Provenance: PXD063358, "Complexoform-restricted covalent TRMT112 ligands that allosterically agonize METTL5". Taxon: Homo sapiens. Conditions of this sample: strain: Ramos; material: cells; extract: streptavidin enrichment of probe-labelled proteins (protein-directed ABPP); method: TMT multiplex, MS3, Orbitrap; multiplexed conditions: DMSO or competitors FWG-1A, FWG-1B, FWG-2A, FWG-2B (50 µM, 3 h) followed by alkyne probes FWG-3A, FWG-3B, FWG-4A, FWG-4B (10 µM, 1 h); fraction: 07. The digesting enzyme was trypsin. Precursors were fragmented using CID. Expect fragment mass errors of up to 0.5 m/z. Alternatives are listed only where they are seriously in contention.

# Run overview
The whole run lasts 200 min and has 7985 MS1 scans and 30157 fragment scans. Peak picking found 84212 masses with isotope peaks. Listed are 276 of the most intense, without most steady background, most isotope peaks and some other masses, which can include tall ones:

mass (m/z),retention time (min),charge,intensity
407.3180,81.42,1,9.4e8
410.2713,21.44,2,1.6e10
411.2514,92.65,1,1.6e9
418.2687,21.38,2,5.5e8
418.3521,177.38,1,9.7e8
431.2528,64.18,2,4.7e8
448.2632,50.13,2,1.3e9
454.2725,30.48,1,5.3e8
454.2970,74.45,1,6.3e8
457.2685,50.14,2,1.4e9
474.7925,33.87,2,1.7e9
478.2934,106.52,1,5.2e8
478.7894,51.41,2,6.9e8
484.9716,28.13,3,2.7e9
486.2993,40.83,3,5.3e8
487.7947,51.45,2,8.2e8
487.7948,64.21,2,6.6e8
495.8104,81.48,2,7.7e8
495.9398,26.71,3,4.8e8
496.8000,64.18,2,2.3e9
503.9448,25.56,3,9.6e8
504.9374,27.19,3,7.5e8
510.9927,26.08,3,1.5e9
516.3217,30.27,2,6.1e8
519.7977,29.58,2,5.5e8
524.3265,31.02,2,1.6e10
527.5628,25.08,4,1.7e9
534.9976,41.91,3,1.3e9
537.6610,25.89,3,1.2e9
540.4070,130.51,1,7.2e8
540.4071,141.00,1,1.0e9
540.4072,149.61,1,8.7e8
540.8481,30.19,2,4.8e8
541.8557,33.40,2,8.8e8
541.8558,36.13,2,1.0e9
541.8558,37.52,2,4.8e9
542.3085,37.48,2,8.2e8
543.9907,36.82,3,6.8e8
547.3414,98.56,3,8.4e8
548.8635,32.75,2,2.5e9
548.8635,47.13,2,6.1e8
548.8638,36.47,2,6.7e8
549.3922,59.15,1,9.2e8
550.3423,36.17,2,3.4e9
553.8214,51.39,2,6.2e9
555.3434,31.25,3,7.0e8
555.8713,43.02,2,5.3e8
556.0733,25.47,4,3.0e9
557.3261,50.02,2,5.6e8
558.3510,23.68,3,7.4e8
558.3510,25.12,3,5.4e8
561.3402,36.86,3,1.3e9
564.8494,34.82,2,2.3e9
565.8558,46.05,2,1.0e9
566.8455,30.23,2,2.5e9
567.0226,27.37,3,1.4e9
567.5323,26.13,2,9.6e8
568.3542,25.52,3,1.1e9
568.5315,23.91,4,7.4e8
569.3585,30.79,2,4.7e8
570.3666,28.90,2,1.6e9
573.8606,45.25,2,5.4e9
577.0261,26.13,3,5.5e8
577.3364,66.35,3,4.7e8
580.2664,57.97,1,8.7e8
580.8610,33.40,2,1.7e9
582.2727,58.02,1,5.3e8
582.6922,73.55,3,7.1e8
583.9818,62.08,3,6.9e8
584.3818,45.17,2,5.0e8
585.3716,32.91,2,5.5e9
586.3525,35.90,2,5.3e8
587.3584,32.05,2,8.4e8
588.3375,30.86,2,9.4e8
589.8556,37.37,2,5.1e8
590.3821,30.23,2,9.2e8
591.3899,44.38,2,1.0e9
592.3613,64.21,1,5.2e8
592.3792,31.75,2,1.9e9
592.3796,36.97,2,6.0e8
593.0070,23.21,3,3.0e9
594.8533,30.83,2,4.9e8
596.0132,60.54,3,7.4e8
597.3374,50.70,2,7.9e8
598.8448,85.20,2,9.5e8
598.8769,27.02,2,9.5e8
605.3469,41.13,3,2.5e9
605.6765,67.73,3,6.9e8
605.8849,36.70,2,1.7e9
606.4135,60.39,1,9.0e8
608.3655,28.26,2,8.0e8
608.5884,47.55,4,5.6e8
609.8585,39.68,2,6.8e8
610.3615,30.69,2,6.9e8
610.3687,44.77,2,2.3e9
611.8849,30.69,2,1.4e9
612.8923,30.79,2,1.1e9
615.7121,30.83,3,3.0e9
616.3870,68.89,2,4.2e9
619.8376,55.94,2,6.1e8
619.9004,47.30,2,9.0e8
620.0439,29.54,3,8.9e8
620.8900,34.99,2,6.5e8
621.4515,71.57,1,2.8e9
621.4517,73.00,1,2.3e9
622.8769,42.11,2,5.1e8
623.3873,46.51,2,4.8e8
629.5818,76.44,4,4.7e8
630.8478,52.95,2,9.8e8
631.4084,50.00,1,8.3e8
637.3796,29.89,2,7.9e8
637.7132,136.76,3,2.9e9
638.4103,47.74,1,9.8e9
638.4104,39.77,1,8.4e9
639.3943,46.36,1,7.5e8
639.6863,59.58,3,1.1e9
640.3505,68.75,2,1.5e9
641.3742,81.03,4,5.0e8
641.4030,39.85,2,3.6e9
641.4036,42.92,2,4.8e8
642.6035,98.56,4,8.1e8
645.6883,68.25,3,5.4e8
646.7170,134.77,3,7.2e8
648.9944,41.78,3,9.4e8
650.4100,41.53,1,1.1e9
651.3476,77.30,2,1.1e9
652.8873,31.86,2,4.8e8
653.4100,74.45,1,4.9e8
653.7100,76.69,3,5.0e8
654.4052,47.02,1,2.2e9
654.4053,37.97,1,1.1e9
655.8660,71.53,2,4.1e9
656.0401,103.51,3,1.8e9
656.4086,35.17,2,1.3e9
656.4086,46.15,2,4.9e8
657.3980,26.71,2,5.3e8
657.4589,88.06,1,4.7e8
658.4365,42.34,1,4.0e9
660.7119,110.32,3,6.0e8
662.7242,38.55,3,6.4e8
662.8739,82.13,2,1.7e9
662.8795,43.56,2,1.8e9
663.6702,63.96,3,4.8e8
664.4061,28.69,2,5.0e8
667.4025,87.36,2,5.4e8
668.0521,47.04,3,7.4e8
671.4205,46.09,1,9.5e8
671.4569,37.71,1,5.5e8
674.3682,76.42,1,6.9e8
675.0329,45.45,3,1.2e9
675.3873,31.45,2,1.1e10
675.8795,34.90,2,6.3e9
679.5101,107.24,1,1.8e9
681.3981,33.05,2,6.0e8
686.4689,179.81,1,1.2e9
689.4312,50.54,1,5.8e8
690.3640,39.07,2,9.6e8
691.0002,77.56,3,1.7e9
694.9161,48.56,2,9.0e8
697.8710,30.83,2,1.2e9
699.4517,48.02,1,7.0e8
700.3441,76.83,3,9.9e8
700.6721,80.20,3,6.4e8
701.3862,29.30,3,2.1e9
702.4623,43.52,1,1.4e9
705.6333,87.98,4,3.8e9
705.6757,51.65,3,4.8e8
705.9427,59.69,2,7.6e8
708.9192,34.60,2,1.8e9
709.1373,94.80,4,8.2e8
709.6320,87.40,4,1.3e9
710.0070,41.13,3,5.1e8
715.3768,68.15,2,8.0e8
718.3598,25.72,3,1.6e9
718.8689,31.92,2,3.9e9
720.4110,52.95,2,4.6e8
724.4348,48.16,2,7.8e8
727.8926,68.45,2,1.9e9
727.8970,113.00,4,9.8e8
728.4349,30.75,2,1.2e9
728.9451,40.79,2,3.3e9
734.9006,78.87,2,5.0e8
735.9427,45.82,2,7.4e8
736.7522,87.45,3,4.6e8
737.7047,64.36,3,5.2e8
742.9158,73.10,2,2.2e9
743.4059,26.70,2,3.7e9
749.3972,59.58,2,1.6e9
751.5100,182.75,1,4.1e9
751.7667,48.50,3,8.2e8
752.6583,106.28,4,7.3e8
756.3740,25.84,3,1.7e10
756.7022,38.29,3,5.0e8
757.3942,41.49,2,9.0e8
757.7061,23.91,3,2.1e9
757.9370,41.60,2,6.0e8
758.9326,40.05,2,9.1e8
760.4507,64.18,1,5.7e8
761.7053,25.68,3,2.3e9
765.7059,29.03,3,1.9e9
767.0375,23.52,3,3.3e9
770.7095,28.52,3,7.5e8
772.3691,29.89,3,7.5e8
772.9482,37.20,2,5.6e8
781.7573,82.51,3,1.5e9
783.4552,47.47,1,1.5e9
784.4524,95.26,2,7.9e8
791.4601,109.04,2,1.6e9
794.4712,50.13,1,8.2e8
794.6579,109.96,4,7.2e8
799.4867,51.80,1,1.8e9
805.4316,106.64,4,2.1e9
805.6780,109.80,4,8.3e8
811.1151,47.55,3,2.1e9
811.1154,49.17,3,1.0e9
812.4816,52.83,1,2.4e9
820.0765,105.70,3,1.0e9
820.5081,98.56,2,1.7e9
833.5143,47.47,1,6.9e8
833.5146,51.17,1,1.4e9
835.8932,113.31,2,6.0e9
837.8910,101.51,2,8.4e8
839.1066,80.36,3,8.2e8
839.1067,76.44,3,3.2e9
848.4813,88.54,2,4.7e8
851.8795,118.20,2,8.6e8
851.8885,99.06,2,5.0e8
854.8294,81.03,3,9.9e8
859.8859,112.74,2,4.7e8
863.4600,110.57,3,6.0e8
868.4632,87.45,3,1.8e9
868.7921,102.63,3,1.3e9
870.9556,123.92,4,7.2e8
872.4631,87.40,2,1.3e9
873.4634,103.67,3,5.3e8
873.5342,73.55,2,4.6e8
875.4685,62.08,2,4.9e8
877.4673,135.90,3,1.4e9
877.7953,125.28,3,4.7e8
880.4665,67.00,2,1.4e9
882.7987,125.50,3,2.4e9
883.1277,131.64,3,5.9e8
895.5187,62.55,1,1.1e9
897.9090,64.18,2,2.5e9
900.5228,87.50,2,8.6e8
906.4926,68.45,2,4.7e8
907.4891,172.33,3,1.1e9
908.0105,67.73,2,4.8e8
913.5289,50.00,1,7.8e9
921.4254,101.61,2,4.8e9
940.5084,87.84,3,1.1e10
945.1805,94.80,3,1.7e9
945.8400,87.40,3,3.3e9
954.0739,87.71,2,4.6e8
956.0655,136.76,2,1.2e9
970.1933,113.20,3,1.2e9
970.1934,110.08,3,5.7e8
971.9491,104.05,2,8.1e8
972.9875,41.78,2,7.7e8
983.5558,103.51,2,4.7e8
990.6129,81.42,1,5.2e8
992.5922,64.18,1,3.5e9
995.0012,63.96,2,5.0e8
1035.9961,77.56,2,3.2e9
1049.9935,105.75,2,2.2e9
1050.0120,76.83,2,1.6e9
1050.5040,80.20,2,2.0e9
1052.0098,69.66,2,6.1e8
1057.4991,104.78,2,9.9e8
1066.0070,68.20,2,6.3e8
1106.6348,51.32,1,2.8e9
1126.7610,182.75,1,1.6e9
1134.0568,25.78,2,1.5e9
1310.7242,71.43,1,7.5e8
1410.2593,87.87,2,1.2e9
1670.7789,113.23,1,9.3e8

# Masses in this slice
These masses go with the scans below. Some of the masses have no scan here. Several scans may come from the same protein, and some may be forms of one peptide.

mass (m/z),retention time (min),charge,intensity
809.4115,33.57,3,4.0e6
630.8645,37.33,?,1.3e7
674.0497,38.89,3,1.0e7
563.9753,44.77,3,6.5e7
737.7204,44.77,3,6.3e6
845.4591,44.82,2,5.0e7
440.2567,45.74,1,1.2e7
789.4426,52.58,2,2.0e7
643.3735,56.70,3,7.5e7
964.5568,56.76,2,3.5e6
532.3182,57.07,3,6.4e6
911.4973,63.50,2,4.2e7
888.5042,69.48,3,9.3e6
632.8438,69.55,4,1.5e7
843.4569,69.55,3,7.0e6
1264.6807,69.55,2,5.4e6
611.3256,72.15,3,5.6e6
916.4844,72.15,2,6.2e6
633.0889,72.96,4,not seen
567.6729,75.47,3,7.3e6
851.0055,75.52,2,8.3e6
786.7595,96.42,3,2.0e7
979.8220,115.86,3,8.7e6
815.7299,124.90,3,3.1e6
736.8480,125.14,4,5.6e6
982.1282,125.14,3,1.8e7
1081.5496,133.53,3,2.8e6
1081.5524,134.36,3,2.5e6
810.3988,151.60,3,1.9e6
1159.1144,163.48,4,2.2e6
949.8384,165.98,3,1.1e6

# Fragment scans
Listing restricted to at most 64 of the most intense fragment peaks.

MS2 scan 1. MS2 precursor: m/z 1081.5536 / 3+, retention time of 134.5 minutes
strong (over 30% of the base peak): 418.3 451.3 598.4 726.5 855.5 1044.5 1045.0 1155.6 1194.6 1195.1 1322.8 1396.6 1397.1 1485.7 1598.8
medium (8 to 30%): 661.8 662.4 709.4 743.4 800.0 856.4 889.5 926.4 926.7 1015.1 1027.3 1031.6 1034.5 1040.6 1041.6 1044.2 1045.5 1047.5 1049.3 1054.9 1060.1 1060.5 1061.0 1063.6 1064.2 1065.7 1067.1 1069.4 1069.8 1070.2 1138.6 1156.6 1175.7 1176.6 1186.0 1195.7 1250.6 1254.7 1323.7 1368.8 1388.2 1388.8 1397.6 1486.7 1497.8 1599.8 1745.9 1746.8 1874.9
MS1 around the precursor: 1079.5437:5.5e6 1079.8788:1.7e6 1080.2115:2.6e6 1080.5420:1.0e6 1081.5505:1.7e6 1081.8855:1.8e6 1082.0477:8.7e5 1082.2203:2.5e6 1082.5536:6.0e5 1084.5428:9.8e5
Assignment: [+304.2071]-LPSTGEGTQFYLFENVDNAQ[+0.9840]QFK[+304.2071] (95%)
Source protein: Heme oxygenase 2 (HMOX2, P30519)
Matched peaks: b1 (418.3), y1 (451.3), y2 (598.4), b10^2+ (661.8), y3-NH3 (709.4), y3 (726.5), b11^2+ (743.4), b12^2+ (800.0), y4 (855.5), y4 isotope (856.4), b6 (889.5), y5 (926.4), y14^2+ (1034.5), y6 (1040.6), y6 isotope (1041.6), b16^2+ (1044.5), b8 (1047.5), y7-NH3 (1138.6), y7 (1155.6), y7 isotope (1156.6), b9 (1175.7), b9 isotope (1176.6), b19^2+ (1194.6), y8 (1254.7), b10 (1322.8), b10 isotope (1323.7), y9 (1368.8), b22^2+ (1397.1), b11 (1485.7), b11 isotope (1486.7), y10 (1497.8), b12 (1598.8), b12 isotope (1599.8), b13 (1745.9), b13 isotope (1746.8), b14 (1874.9)

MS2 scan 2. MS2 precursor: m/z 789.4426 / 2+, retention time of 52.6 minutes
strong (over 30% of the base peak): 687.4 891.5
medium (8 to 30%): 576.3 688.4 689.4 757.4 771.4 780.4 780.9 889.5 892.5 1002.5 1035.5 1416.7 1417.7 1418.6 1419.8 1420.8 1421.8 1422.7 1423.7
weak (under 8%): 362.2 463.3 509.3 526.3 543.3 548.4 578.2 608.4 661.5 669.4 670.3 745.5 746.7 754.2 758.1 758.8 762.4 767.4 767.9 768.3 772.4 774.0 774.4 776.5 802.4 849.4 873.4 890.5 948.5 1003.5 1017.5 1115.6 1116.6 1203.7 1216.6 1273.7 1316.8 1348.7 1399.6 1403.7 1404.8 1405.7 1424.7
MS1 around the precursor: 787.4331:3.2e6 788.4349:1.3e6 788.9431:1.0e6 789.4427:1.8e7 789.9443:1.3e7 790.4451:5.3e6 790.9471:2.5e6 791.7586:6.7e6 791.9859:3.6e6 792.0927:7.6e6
Assignment: [+304.2071]-GTLLSDGSPALSR (99%)
Source protein: Rho guanine nucleotide exchange factor 18 (ARHGEF18, Q6ZSZ5)
Matched peaks: b1 (362.2), b2 (463.3), y5-NH3 (526.3), y5 (543.3), a3 (548.4), b3 (576.3), a4 (661.5), y7-H2O (669.4), y7-NH3 (670.3), y7 (687.4), y7 isotope (688.4), b4 (689.4), b5 (776.5), parent-H2O^2+ (780.4), y8 (802.4), b6-H2O (873.4), y9 (889.5), y9 isotope (890.5), b6 (891.5), b6 isotope (892.5), b7 (948.5), y10 (1002.5), y10 isotope (1003.5), b8-H2O (1017.5), b8 (1035.5), y11 (1115.6), y11 isotope (1116.6), b10 (1203.7), y12 (1216.6), b11 (1316.8), b12 (1403.7), b12 isotope (1404.8)

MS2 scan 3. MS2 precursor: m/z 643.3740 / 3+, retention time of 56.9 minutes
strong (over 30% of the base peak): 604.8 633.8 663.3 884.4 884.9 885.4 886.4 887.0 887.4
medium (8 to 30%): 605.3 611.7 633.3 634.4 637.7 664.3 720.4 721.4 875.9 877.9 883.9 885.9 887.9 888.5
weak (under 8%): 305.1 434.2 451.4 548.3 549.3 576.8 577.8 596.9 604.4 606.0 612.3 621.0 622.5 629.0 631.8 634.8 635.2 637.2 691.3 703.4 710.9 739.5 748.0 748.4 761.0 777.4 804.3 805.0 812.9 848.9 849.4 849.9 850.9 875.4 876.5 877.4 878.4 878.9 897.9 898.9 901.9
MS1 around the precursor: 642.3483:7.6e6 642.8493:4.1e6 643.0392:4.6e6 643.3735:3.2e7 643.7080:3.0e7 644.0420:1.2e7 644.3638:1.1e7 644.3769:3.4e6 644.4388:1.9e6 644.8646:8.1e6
Assignment: [+304.2071]-ENDIK[+304.2071]PLTSFR (99%)
Source protein: Delta(14)-sterol reductase LBR (LBR, Q14739)
Matched peaks: b1 (434.2), b2 (548.3), b5^2+ (604.8), y8^2+ (633.8), parent-H2O^3+ (637.7), b3 (663.3), b3 isotope (664.3), y6 (720.4), y10^2+ (748.0), b10^2+ (877.9)

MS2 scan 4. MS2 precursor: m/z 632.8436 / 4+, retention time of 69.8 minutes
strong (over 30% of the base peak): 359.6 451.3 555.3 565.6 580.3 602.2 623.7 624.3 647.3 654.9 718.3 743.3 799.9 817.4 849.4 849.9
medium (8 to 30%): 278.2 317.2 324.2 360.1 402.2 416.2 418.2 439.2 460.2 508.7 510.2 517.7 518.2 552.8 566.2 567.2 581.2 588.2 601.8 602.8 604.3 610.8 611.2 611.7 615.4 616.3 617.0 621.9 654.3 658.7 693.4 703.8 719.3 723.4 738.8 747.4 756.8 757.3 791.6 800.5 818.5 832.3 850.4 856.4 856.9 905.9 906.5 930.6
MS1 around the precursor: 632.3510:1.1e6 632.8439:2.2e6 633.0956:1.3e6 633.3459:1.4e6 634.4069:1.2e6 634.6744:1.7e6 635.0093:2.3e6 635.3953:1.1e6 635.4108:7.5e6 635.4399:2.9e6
Assignment: [+304.2071]-IHYIGQNEPELLVAHAYTR (99%)
Source protein: Heme oxygenase 2 (HMOX2, P30519)
Matched peaks: b2^2+ (278.2), y6^2+ or b3^2+ (359.6), b4^2+ (416.2), b1 (418.2), y3 (439.2), y4 (510.2), b2 (555.3), y5 (647.3), y6 (718.3), y6 isotope (719.3), b10^2+ (743.3), y13^2+ (757.3), b11^2+ (799.9), y7 (817.4), y7 isotope (818.5), y15^2+ (849.4), b12^2+ (856.4), y16^2+ or b13^2+ (905.9), y8 (930.6)

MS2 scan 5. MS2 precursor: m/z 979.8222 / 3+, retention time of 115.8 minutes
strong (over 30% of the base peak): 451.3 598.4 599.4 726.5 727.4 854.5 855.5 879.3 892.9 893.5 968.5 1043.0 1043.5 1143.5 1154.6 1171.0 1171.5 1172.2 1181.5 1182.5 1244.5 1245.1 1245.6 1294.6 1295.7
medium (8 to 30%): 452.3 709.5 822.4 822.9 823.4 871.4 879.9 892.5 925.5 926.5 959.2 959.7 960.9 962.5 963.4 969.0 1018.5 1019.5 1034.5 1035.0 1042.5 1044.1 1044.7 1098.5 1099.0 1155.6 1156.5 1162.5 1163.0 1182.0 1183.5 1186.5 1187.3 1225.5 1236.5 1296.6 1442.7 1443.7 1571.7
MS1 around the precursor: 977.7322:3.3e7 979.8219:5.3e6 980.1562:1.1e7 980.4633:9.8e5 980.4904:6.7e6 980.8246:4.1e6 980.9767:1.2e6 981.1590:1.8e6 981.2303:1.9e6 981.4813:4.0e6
Relative to scan 1, this peptide measures about 305.19 Da lighter. Shared peaks include that scan's y1, y2 and y3. Shifted by that mass, divided by the ion's charge: that scan's b22^2+ to 1244.5.
Assignment: LPSTGEGTQFYLFENVDNAQQFK[+304.2071] (99%)
Source protein: Heme oxygenase 2 (HMOX2, P30519)
Matched peaks: y1 (451.3), y1 isotope (452.3), y2 (598.4), y2 isotope (599.4), y3-NH3 (709.5), y3 (726.5), y3 isotope (727.4), y11^2+ (822.9), y4 (854.5), y4 isotope (855.5), b9 (871.4), y12^2+ (879.3), b16^2+ (892.9), y5 (925.5), y13^2+ (960.9), b10 (1018.5), b19^2+ (1042.5), y7 (1154.6), y7 isotope (1155.6), b21^2+ (1171.0), b11 (1181.5), b22^2+ (1244.5), b12 (1294.6)

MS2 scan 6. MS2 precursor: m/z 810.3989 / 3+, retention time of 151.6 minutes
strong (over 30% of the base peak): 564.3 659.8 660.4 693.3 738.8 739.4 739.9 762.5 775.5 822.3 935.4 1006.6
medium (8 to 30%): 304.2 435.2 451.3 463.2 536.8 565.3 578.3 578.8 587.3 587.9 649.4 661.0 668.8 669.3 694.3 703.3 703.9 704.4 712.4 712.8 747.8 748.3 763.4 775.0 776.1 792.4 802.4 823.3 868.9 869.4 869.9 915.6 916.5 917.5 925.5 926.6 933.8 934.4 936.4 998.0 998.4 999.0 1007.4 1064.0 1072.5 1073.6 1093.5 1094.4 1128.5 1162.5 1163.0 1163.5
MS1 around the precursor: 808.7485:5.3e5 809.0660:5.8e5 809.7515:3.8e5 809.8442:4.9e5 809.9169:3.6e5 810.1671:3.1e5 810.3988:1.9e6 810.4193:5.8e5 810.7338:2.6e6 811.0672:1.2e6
Assignment: [+304.2071]-ATTALYFTYSALEEEMER (99%)
Source protein: Heme oxygenase 2 (HMOX2, P30519)
Matched peaks: y2 (304.2), y3 (435.2), y4 (564.3), y4 isotope (565.3), b3 (578.3), b4 (649.4), b9-H2O^2+ (659.8), b9^2+ (668.8), y5 (693.3), y5 isotope (694.3), b10-H2O^2+ (703.3), b10^2+ (712.8), b11-H2O^2+ (738.8), b5 (762.5), b5 isotope (763.4), y6 (822.3), y6 isotope (823.3), b13^2+ (868.9), b6 (925.5), y7 (935.4), y7 isotope (936.4), b15^2+ (998.0), y8 (1006.6), y8 isotope (1007.4), b16^2+ (1064.0), b7 (1072.5), b7 isotope (1073.6), y9 (1093.5), y9 isotope (1094.4)

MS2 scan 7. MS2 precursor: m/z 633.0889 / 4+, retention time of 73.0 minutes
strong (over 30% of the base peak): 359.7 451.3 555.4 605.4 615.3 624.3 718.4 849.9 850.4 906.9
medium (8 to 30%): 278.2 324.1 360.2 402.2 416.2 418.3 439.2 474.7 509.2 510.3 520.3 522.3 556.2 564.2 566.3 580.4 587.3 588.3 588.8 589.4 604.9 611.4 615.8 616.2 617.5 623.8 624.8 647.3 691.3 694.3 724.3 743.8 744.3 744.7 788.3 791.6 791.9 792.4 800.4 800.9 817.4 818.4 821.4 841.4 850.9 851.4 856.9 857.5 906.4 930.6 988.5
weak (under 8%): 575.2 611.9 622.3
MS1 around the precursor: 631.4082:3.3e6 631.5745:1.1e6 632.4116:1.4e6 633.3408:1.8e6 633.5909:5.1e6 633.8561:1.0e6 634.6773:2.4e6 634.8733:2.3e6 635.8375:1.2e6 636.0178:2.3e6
Against scan 4, this peptide measures about 0.98 Da heavier. Recurring here: scan 4's b1, b2, b2^2+, y3, y4, y5, y7 and y8.
Assignment: [+304.2071]-IHYIGQ[+0.9840]NEPELLVAHAYTR (55%); else [+304.2071]-IHYIGQN[+0.9840]EPELLVAHAYTR (40%)
Same sequence; the site is what is uncertain.
Source protein: Heme oxygenase 2 (HMOX2, P30519)
Matched peaks (top candidate): b2^2+ (278.2), b3^2+ or y6^2+ (359.7), b1 (418.3), y3 (439.2), b6^2+ (509.2), y4 (510.3), y9^2+ (522.3), b2 (555.4), b2 isotope (556.2), b7^2+ (566.3), y10^2+ (587.3), y5 (647.3), y6 or b3 (718.4), b10^2+ (743.8), b11-H2O^2+ (791.6), b11^2+ (800.9), y7 (817.4), y7 isotope (818.4), y14^2+ (821.4), y15^2+ (849.9), b12^2+ (856.9), y16^2+ or b13^2+ (906.4), y8 (930.6)

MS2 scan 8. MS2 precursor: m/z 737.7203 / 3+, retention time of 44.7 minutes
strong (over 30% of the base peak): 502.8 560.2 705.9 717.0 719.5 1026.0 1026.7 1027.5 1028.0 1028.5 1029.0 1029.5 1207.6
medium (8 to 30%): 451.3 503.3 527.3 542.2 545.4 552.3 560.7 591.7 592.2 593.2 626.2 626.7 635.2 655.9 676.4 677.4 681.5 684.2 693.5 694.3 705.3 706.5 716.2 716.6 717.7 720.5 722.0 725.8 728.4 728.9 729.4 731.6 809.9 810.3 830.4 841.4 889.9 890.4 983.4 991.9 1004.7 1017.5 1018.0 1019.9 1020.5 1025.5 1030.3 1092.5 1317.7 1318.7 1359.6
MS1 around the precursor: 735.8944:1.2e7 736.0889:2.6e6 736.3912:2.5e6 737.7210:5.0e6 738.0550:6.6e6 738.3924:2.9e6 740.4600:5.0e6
Assignment: [+304.2071]-SSNPSISDDSYFRK[+304.2071] (60%)
Source protein: SURP and G-patch domain-containing protein 2 (SUGP2, Q8IX01), if the peptide is right
Matched peaks: y1 (451.3), y5^2+ (502.8), y6^2+ (560.2), b11^2+ (729.4), y11^2+ (810.3), b6 (890.4), y5 (1004.7), b8 (1092.5), b9 (1207.6)

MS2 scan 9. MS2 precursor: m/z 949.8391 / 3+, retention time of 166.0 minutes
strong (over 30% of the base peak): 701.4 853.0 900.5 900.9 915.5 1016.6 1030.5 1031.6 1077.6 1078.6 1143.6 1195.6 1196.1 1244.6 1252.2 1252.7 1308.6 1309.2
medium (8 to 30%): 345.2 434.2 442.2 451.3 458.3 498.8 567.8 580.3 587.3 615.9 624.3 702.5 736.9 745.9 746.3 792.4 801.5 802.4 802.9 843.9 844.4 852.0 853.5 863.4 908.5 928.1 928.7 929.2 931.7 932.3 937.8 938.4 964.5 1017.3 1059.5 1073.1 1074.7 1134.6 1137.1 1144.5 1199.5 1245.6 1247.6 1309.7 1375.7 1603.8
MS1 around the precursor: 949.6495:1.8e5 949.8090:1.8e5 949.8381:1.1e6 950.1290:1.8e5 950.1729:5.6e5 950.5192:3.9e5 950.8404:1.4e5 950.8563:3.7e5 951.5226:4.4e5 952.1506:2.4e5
Assignment: [+304.2071]-EPNFATIGLQDITLDDVNEIIGR (99%)
Source protein: Nuclear factor of activated T-cells, cytoplasmic 3 (NFATC3, Q12968)
Matched peaks: y3 (345.2), b1 (434.2), y4 (458.3), y5 (587.3), y6 (701.4), y6 isotope (702.5), y13^2+ or b11-H2O^2+ (736.9), b11^2+ (745.9), b4 (792.4), b12^2+ (802.4), b13^2+ (853.0), b5 (863.4), b14-H2O^2+ (900.5), y8 (915.5), b6 (964.5), y9 (1030.5), y9 isotope (1031.6), b7-H2O (1059.5), b7 (1077.6), b7 isotope (1078.6), b8 (1134.6), y10 (1143.6), y10 isotope (1144.5), b19^2+ (1195.6), y11 (1244.6), y11 isotope (1245.6), b9 (1247.6), b20^2+ (1252.2), b21^2+ (1309.2), b10 (1375.7), b12 (1603.8)

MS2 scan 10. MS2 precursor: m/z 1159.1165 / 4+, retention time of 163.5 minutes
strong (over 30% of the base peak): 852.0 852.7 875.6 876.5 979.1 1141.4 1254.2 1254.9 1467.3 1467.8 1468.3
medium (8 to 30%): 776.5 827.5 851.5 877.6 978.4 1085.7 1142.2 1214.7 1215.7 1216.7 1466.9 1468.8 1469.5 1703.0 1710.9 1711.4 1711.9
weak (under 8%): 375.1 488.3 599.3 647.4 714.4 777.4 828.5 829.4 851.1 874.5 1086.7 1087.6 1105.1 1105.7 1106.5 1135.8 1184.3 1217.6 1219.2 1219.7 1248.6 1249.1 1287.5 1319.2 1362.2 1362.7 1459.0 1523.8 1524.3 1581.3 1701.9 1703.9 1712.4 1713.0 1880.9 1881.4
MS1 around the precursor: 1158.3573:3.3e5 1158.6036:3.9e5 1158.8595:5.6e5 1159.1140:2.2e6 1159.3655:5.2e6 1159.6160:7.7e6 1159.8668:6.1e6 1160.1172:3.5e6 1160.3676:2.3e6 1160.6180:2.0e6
Assignment: [+304.2071]-AAAEEVPIEPYNIPLSQAEVIQEGSDVTLVAWGTQVHVIR (60%)
Source protein: 2-oxoisovalerate dehydrogenase subunit beta, mitochondrial (BCKDHB, P21953), if the peptide is right
Matched peaks: b4 (647.4), b5 (776.5), b5 isotope (777.4), b13^2+ (851.5), y7 (852.7), b6 (875.6), b6 isotope (876.5), y27^3+ (978.4), b8 (1085.7), b8 isotope (1086.7), b9 (1214.7), b9 isotope (1215.7), y23^2+ (1254.2), y27^2+ (1466.9), b13 (1701.9), y31^2+ (1710.9)

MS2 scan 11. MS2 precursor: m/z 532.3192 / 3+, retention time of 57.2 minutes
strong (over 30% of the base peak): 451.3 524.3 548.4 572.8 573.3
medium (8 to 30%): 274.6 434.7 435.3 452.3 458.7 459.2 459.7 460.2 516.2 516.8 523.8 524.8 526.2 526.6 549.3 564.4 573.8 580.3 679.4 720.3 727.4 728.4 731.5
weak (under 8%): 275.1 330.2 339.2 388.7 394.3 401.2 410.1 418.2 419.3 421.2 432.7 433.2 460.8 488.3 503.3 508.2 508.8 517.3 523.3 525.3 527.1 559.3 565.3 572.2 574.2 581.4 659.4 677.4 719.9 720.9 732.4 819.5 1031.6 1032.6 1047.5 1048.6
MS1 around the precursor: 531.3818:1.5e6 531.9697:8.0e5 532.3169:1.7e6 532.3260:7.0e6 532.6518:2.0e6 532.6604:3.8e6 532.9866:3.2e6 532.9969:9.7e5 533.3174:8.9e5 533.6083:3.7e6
Assignment: [+304.2071]-VC[+57.0215]LIQEPK[+304.2071] (95%)
Source protein: SURP and G-patch domain-containing protein 2 (SUGP2, Q8IX01)
Matched peaks: y2^2+ (274.6), y1 (451.3), y1 isotope (452.3), b5^2+ or y5^2+ (459.7), y6^2+ (516.2), b6^2+ (524.3), parent-H2O^3+ (526.6), y2 (548.4), y2 isotope (549.3), b2 (564.4), b7^2+ (572.8), y6 (1031.6), b6 (1047.5), b6 isotope (1048.6)

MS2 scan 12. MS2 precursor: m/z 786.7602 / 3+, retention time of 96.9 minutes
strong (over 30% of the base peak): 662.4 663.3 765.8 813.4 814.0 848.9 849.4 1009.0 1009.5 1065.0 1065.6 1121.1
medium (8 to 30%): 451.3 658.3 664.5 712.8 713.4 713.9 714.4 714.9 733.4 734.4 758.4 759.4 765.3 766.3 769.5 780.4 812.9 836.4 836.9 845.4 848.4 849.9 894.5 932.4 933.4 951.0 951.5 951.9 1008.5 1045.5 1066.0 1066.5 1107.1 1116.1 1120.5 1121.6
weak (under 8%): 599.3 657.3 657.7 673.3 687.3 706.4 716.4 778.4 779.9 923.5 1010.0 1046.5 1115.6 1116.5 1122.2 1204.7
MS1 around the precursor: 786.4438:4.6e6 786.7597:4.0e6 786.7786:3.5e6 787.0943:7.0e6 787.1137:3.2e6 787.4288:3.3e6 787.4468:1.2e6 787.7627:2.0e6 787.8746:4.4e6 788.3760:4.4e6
Assignment: unknown

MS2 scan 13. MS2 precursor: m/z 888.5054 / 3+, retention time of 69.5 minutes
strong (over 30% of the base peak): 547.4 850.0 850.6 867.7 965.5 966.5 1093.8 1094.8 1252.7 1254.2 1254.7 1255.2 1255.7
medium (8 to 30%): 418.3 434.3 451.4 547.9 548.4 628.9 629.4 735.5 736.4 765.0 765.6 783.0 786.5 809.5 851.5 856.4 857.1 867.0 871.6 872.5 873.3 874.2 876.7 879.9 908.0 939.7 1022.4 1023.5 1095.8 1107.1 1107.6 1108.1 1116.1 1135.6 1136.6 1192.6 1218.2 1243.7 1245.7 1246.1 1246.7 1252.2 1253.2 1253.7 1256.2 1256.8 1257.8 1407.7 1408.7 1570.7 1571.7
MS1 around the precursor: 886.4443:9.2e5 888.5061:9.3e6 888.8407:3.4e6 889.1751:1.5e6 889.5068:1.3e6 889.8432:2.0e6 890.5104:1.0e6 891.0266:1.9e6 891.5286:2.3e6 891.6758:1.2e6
Assignment: [+304.2071]-ETSIDDGLGSQYPLK[+304.2071]K[+304.2071] (99%)
Source protein: Nuclear factor of activated T-cells, cytoplasmic 3 (NFATC3, Q12968)
Matched peaks: b1 (434.3), y1 (451.4), y4^2+ (547.4), y5^2+ (628.9), b4 (735.5), y8^2+ (765.0), y10^2+ (850.0), y11^2+ (908.0), b6 or y12^2+ (965.5), b7 (1022.4), b7 isotope (1023.5), y4 (1093.8), y4 isotope (1094.8), b8 (1135.6), b8 isotope (1136.6), b9 (1192.6), y5 (1256.8), y5 isotope (1257.8), b11 (1407.7), b11 isotope (1408.7), b12 (1570.7), b12 isotope (1571.7)

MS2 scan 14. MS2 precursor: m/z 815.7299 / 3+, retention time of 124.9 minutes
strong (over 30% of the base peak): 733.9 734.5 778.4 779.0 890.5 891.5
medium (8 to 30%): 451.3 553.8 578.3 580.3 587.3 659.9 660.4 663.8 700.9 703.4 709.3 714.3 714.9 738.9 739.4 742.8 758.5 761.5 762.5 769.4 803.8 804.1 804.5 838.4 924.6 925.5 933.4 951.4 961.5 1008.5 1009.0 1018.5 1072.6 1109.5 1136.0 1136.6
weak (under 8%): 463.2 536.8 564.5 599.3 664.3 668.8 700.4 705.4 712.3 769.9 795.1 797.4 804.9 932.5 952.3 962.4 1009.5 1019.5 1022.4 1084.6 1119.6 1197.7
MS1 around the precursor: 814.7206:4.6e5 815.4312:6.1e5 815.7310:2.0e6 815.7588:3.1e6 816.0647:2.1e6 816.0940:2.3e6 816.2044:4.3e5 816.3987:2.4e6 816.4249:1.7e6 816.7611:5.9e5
Relative to scan 6, the neutral mass is about 15.99 Da heavier. Shared peaks include scan 6's b3, b5, b6, b7 and b9^2+. Shifted by that mass: scan 6's y3 to 451.3, y4 to 580.3, y5 to 709.3, y6 to 838.4, y7 to 951.4.
Assignment: [+304.2071]-ATTALYFTYSALEEEM[+15.9949]ER (99%)
Source protein: Heme oxygenase 2 (HMOX2, P30519)
Matched peaks: y3 (451.3), b3 (578.3), y4 (580.3), b9-H2O^2+ (659.9), b9^2+ (668.8), b10-H2O^2+ (703.4), y5 (709.3), b10^2+ (712.3), a5 (734.5), b11-H2O^2+ (738.9), b5 (762.5), b12^2+ (804.5), y6 (838.4), b14-H2O^2+ (924.6), b6 (925.5), y7-H2O or b14^2+ (933.4), y7 (951.4), y7 isotope (952.3), y8 (1022.4), b7 (1072.6), y9 (1109.5), b17^2+ (1136.0)

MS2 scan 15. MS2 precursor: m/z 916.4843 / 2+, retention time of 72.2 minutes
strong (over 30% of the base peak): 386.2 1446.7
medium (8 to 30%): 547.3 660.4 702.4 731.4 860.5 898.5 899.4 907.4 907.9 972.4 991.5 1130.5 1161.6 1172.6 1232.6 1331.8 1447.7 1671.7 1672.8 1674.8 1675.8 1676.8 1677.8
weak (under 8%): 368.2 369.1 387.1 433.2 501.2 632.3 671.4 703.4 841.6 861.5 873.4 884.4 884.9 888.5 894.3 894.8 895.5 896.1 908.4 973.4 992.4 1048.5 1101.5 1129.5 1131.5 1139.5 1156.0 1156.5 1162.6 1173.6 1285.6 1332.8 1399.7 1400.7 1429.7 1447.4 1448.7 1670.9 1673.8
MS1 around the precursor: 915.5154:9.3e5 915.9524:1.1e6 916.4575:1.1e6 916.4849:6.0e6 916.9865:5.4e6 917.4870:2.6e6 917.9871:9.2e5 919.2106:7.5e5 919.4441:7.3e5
Assignment: [+304.2071]-QNLAEMGLAVDPNR (99%)
Source protein: Nucleolar protein 16 (NOP16, Q9Y3C1)
Matched peaks: y3-H2O (368.2), y3-NH3 (369.1), y3 (386.2), y3 isotope (387.1), b1 (433.2), y4 (501.2), b2 (547.3), a3 (632.3), b3 (660.4), y6 (671.4), b4 (731.4), y8 (841.6), b5 (860.5), b5 isotope (861.5), parent-H2O^2+ (907.4), y9 (972.4), b6 (991.5), b6 isotope (992.4), b7 (1048.5), y10 (1101.5), b8 (1161.6), b8 isotope (1162.6), y11 (1172.6), y11 isotope (1173.6), b9 (1232.6), y12 (1285.6), b10 (1331.8), b10 isotope (1332.8), y13 (1399.7), y13 isotope (1400.7), b11-NH3 (1429.7), b11 (1446.7)

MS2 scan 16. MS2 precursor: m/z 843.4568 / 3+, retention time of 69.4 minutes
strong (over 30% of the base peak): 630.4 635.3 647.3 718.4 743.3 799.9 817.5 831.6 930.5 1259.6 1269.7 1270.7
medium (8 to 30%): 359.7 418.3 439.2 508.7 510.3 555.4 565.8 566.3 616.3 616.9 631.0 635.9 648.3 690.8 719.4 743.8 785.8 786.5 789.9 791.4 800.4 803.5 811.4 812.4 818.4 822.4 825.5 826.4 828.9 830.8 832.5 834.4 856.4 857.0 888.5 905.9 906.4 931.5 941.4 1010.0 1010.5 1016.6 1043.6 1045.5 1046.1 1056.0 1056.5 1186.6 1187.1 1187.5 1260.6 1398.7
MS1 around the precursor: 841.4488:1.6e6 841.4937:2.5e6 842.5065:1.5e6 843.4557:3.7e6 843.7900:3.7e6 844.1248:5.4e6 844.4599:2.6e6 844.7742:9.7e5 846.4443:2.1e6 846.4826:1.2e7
Same neutral mass as scan 4, in a different charge state and at about the same time. Shared peaks include scan 4's b10^2+, b11^2+, b12^2+, y3, y4, y5, y7 and y8.
Assignment: [+304.2071]-IHYIGQNEPELLVAHAYTR (99%)
Source protein: Heme oxygenase 2 (HMOX2, P30519)
Matched peaks: b3^2+ or y6^2+ (359.7), b1 (418.3), y3 (439.2), b6^2+ (508.7), y4 (510.3), b2 (555.4), b7^2+ (565.8), b8^2+ (630.4), y11^2+ (635.3), y5 (647.3), y5 isotope (648.3), y6 or b3 (718.4), b10^2+ (743.3), b11^2+ (799.9), a4 (803.5), y7 (817.5), y7 isotope (818.4), b4 (831.6), b4 isotope (832.5), b12^2+ (856.4), b5 (888.5), y16^2+ or b13^2+ (905.9), y8 (930.5), y8 isotope (931.5), b14^2+ (941.4), b15^2+ (1010.0), b6 (1016.6), y9 (1043.6), b16^2+ (1045.5), y18^2+ (1056.0), b8 (1259.6), b8 isotope (1260.6), y11 (1269.7), y11 isotope (1270.7), y12 (1398.7)

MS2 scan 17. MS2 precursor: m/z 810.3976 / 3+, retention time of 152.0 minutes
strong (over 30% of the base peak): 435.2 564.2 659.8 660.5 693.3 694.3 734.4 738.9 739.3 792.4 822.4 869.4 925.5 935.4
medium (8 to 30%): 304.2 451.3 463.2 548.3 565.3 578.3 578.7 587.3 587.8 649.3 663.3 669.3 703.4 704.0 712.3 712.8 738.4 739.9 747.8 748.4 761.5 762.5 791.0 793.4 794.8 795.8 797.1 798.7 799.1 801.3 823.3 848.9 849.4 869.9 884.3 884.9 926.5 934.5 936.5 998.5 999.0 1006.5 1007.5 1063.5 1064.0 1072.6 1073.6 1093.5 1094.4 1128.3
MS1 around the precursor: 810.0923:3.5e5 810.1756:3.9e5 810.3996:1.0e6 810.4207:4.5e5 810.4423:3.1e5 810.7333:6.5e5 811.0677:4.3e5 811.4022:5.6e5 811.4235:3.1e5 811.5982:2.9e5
The same precursor as scan 6 and at about the same time. The peaks in common include that scan's y2, y3, y4, y5, y6, y7, y8 and y9.
Assignment: [+304.2071]-ATTALYFTYSALEEEMER (99%)
Source protein: Heme oxygenase 2 (HMOX2, P30519)
Matched peaks: y2 (304.2), y3 (435.2), y4 (564.2), y4 isotope (565.3), b3 (578.3), b4 (649.3), b9-H2O^2+ (659.8), y5 (693.3), b10^2+ (712.3), b11-H2O^2+ (738.9), b5 (762.5), y6 (822.4), y6 isotope (823.3), b13^2+ (869.4), b6 (925.5), y7 (935.4), y7 isotope (936.5), b15^2+ (998.5), y8 (1006.5), b16^2+ (1064.0), b7 (1072.6), y9 (1093.5), y9 isotope (1094.4), b17^2+ (1128.3)

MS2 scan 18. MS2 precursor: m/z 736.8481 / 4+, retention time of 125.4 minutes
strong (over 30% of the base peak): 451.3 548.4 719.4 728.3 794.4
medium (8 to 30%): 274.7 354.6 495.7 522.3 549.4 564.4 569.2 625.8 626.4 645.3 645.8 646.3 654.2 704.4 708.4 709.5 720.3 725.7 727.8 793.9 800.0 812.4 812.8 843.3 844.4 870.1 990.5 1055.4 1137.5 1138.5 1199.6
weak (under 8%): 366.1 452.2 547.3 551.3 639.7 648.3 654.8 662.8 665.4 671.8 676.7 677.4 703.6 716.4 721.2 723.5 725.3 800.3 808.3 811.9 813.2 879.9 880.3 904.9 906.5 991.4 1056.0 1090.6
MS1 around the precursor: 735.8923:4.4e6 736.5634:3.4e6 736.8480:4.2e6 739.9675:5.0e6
Assignment: [+304.2071]-DMEYFFGENWEEQVQC[+57.0215]PK[+304.2071] (90%)
Source protein: Heme oxygenase 2 (HMOX2, P30519)
Matched peaks: y2^2+ (274.7), y3^2+ (354.6), y1 (451.3), y1 isotope (452.2), y2 (548.4), y2 isotope (549.4), b2 (551.3), b6^2+ (569.2), y3 (708.4), y3 isotope (709.5), b9^2+ (719.4), b10^2+ (812.8), b4 (843.3), b5 (990.5), b5 isotope (991.4), b14^2+ (1055.4), b6 (1137.5), b6 isotope (1138.5)

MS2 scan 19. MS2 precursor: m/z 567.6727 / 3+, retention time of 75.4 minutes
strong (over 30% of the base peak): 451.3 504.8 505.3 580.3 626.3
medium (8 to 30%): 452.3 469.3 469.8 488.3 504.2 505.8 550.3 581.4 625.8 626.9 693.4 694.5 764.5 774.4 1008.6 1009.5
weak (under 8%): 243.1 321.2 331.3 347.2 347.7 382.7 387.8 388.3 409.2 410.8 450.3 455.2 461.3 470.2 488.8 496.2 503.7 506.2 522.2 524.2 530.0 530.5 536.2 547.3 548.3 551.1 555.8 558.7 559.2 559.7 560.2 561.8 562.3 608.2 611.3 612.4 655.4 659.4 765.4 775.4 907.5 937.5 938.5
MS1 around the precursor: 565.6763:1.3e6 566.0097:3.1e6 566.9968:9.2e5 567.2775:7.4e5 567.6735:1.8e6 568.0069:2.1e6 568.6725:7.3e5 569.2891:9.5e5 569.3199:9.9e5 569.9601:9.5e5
Assignment: [+42.0106]-ALK[+304.2071]DYALEK[+304.2071] (99%)
Source protein: DNA replication licensing factor MCM7 (MCM7, P33993)
Matched peaks: y4^2+ (382.7), b4^2+ (387.8), y1 (451.3), y1 isotope (452.3), b5^2+ (469.3), b6^2+ (504.8), y2-H2O (562.3), y2 (580.3), y2 isotope (581.4), b8^2+ (626.3), b3 (659.4), y3 (693.4), y3 isotope (694.5), y4 (764.5), y4 isotope (765.4), b4 (774.4), b4 isotope (775.4), b5 (937.5), b5 isotope (938.5), b6 (1008.6), b6 isotope (1009.5)

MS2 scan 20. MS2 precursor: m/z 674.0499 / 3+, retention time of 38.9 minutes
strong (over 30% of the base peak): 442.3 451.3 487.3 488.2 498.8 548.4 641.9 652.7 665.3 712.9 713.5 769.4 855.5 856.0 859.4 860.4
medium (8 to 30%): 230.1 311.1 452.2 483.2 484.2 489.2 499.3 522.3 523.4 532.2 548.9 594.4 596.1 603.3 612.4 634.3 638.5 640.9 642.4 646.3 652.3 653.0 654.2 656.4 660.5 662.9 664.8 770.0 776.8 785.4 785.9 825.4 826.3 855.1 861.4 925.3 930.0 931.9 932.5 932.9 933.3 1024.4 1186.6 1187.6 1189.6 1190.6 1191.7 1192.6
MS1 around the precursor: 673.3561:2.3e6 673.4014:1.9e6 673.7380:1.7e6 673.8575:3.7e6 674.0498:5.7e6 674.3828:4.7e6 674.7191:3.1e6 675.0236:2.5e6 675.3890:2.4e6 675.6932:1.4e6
Assignment: YM[+15.9949]GDLSGGQVLK[+304.2071]K[+304.2071] (99%)
Source protein: Heme oxygenase 2 (HMOX2, P30519)
Matched peaks: b2 (311.1), y2^2+ (442.3), y1 (451.3), y1 isotope (452.2), b4 (483.2), y3^2+ (498.8), y4^2+ (548.4), b5 (596.1), y5^2+ (612.4), y6^2+ (640.9), y8^2+ (712.9), y9^2+ (769.4), b12^2+ (785.4), y11^2+ (855.5), b9 (925.3), b10 (1024.4)

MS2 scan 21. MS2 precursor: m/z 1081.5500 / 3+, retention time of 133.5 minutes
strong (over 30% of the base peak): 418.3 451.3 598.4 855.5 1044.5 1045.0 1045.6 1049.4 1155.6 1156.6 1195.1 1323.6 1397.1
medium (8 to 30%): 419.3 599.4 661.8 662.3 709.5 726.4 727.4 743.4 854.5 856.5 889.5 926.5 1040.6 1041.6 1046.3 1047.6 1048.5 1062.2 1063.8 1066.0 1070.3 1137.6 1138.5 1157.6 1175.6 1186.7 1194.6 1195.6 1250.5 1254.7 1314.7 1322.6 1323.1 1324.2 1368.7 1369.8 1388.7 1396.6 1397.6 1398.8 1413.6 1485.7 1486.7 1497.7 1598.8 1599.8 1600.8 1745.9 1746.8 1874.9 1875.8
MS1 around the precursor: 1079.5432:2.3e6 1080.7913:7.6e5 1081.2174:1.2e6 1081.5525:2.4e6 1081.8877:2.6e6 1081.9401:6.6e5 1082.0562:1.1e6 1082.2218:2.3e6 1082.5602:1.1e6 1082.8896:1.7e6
Assignment: [+304.2071]-LPSTGEGTQFYLFENVDNAQQ[+0.9840]FK[+304.2071] (45%); else [+304.2071]-LPSTGEGTQFYLFENVDNAQ[+0.9840]QFK[+304.2071] (45%); else [+304.2071]-LPSTGEGTQFYLFENVDN[+0.9840]AQQFK[+304.2071] (5%)
Same sequence; the site is what is uncertain.
Source protein: Heme oxygenase 2 (HMOX2, P30519)
Matched peaks (top candidate): b1 (418.3), b1 isotope (419.3), y1 (451.3), y2 (598.4), y2 isotope (599.4), b10^2+ (661.8), y3-H2O (709.5), y3 (727.4), b11^2+ (743.4), y4 (855.5), y4 isotope (856.5), b6 (889.5), y5 (926.5), y6 (1040.6), y6 isotope (1041.6), b16^2+ (1045.0), b8 (1047.6), b8 isotope (1048.5), y7-H2O (1137.6), y7-NH3 (1138.5), y7 (1155.6), y7 isotope (1156.6), b9 (1175.6), b19^2+ (1195.1), y8 (1254.7), b21^2+ (1323.6), y9 (1368.7), y9 isotope (1369.8), b22^2+ (1397.1), y22^2+ (1413.6), b11 (1485.7), b11 isotope (1486.7), y10 (1497.7), b12 (1598.8), b12 isotope (1599.8), b13 (1745.9), b13 isotope (1746.8), b14 (1874.9), b14 isotope (1875.8)

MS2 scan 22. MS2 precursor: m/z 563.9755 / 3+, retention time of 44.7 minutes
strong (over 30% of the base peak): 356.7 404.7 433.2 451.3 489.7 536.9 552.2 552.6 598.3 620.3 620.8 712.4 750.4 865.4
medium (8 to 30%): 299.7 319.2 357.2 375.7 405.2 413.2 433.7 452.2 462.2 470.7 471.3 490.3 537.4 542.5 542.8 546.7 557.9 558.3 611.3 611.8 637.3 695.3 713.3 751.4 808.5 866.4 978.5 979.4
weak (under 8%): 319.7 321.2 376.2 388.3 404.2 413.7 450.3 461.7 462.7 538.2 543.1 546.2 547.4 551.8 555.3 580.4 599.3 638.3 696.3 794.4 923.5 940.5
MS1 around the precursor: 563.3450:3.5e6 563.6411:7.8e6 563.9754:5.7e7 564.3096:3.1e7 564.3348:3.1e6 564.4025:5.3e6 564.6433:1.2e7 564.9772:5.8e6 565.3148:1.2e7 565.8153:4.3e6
Assignment: [+304.2071]-M[+15.9949]NALDLNM[+15.9949]K[+304.2071] (99%)
Source protein: Heme oxygenase 2 (HMOX2, P30519)
Matched peaks: y2^2+ (299.7), y3^2+ (356.7), b4^2+ (375.7), y4^2+ (413.2), b5^2+ (433.2), y1 (451.3), y5^2+ (470.7), b6^2+ (489.7), b7^2+ (546.7), parent-H2O^3+ (558.3), y2-H2O (580.4), y2 (598.3), y2 isotope (599.3), b8^2+ or y8^2+ (620.3), b3 (637.3), b3 isotope (638.3), y3-NH3 (695.3), y3-NH3 isotope (696.3), y3 (712.4), y3 isotope (713.3), b4 (750.4), b4 isotope (751.4), y4-NH3 (808.5), b5 (865.4), b5 isotope (866.4), y5-NH3 (923.5), y5 (940.5), b6 (978.5), b6 isotope (979.4)

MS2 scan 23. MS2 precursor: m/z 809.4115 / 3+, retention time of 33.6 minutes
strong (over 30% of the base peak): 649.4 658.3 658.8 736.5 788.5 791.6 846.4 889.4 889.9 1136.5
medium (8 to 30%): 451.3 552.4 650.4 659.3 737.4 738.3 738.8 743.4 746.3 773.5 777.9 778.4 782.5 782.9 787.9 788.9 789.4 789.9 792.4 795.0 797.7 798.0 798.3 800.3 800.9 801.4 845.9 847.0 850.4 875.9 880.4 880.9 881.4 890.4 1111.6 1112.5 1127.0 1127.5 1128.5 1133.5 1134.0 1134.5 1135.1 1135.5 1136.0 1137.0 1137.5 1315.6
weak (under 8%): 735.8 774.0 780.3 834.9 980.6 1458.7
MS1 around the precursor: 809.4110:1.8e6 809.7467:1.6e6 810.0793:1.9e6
Assignment: [+304.2071]-RAETFAGYDC[+57.0215]TNSPTK[+304.2071] (99%)
Source protein: Rho guanine nucleotide exchange factor 18 (ARHGEF18, Q6ZSZ5)
Matched peaks: y1 (451.3), y2 (552.4), y3 (649.4), y3 isotope (650.4), b9^2+ (658.8), y4 (736.5), y4 isotope (737.4), b10^2+ (738.8), b11^2+ (788.9), b12^2+ (845.9), y5 (850.4), b13-H2O^2+ (880.4), b13^2+ (889.9), b6 (980.6), y7 (1111.6), y7 isotope (1112.5), b9 (1315.6), b10-NH3 (1458.7)

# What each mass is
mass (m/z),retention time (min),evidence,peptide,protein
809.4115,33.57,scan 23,[+304.2071]-RAETFAGYDC[+57.0215]TNSPTK[+304.2071],ARHGEF18
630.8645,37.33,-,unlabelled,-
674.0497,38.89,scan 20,YM[+15.9949]GDLSGGQVLK[+304.2071]K[+304.2071],HMOX2
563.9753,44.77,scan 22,[+304.2071]-M[+15.9949]NALDLNM[+15.9949]K[+304.2071],HMOX2
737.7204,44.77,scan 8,[+304.2071]-SSNPSISDDSYFRK[+304.2071] (uncertain),"SUGP2, if the peptide is right"
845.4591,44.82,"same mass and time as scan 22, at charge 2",[+304.2071]-M[+15.9949]NALDLNM[+15.9949]K[+304.2071],HMOX2
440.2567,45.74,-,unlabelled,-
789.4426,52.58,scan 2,[+304.2071]-GTLLSDGSPALSR,ARHGEF18
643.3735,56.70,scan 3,[+304.2071]-ENDIK[+304.2071]PLTSFR,LBR
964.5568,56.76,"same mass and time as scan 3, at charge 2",[+304.2071]-ENDIK[+304.2071]PLTSFR,LBR
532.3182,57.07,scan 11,[+304.2071]-VC[+57.0215]LIQEPK[+304.2071],SUGP2
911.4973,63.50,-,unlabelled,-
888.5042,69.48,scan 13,[+304.2071]-ETSIDDGLGSQYPLK[+304.2071]K[+304.2071],NFATC3
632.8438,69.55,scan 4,[+304.2071]-IHYIGQNEPELLVAHAYTR,HMOX2
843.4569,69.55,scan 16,[+304.2071]-IHYIGQNEPELLVAHAYTR,HMOX2
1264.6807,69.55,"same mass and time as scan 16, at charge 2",[+304.2071]-IHYIGQNEPELLVAHAYTR,HMOX2
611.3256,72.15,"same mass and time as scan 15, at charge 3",[+304.2071]-QNLAEMGLAVDPNR,NOP16
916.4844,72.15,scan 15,[+304.2071]-QNLAEMGLAVDPNR,NOP16
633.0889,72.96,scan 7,[+304.2071]-IHYIGQ[+0.9840]NEPELLVAHAYTR (site uncertain),HMOX2
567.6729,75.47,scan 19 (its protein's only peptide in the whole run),[+42.0106]-ALK[+304.2071]DYALEK[+304.2071],MCM7 (rests on one peptide)
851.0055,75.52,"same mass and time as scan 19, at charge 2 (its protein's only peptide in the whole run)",[+42.0106]-ALK[+304.2071]DYALEK[+304.2071],MCM7 (rests on one peptide)
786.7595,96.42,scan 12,unlabelled,-
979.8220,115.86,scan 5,LPSTGEGTQFYLFENVDNAQQFK[+304.2071],HMOX2
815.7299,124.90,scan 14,[+304.2071]-ATTALYFTYSALEEEM[+15.9949]ER,HMOX2
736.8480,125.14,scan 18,[+304.2071]-DMEYFFGENWEEQVQC[+57.0215]PK[+304.2071],HMOX2
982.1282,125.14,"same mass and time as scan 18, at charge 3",[+304.2071]-DMEYFFGENWEEQVQC[+57.0215]PK[+304.2071],HMOX2
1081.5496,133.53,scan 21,[+304.2071]-LPSTGEGTQFYLFENVDNAQQ[+0.9840]FK[+304.2071] (site uncertain),HMOX2
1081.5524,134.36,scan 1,[+304.2071]-LPSTGEGTQFYLFENVDNAQ[+0.9840]QFK[+304.2071],HMOX2
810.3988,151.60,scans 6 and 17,[+304.2071]-ATTALYFTYSALEEEMER,HMOX2
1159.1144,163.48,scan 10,[+304.2071]-AAAEEVPIEPYNIPLSQAEVIQEGSDVTLVAWGTQVHVIR (uncertain),"BCKDHB, if the peptide is right"
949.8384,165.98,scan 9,[+304.2071]-EPNFATIGLQDITLDDVNEIIGR,NFATC3

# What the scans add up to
- Scans 1, 4, 5, 6, 7, 14, 16, 17, 18, 20, 21 and 22: 6 peptides of Heme oxygenase 2 (HMOX2, P30519). These scans cover residues 70-87, 112-129, 138-169, 177-199 and 206-214 of its 316 residues.
- Scans 2 and 23: 2 peptides of Rho guanine nucleotide exchange factor 18 (ARHGEF18, Q6ZSZ5). These scans cover residues 331-343 and 909-924 of its 1361 residues.
- Scans 9 and 13: 2 peptides of Nuclear factor of activated T-cells, cytoplasmic 3 (NFATC3, Q12968). These scans cover residues 370-385 and 1020-1042 of its 1075 residues.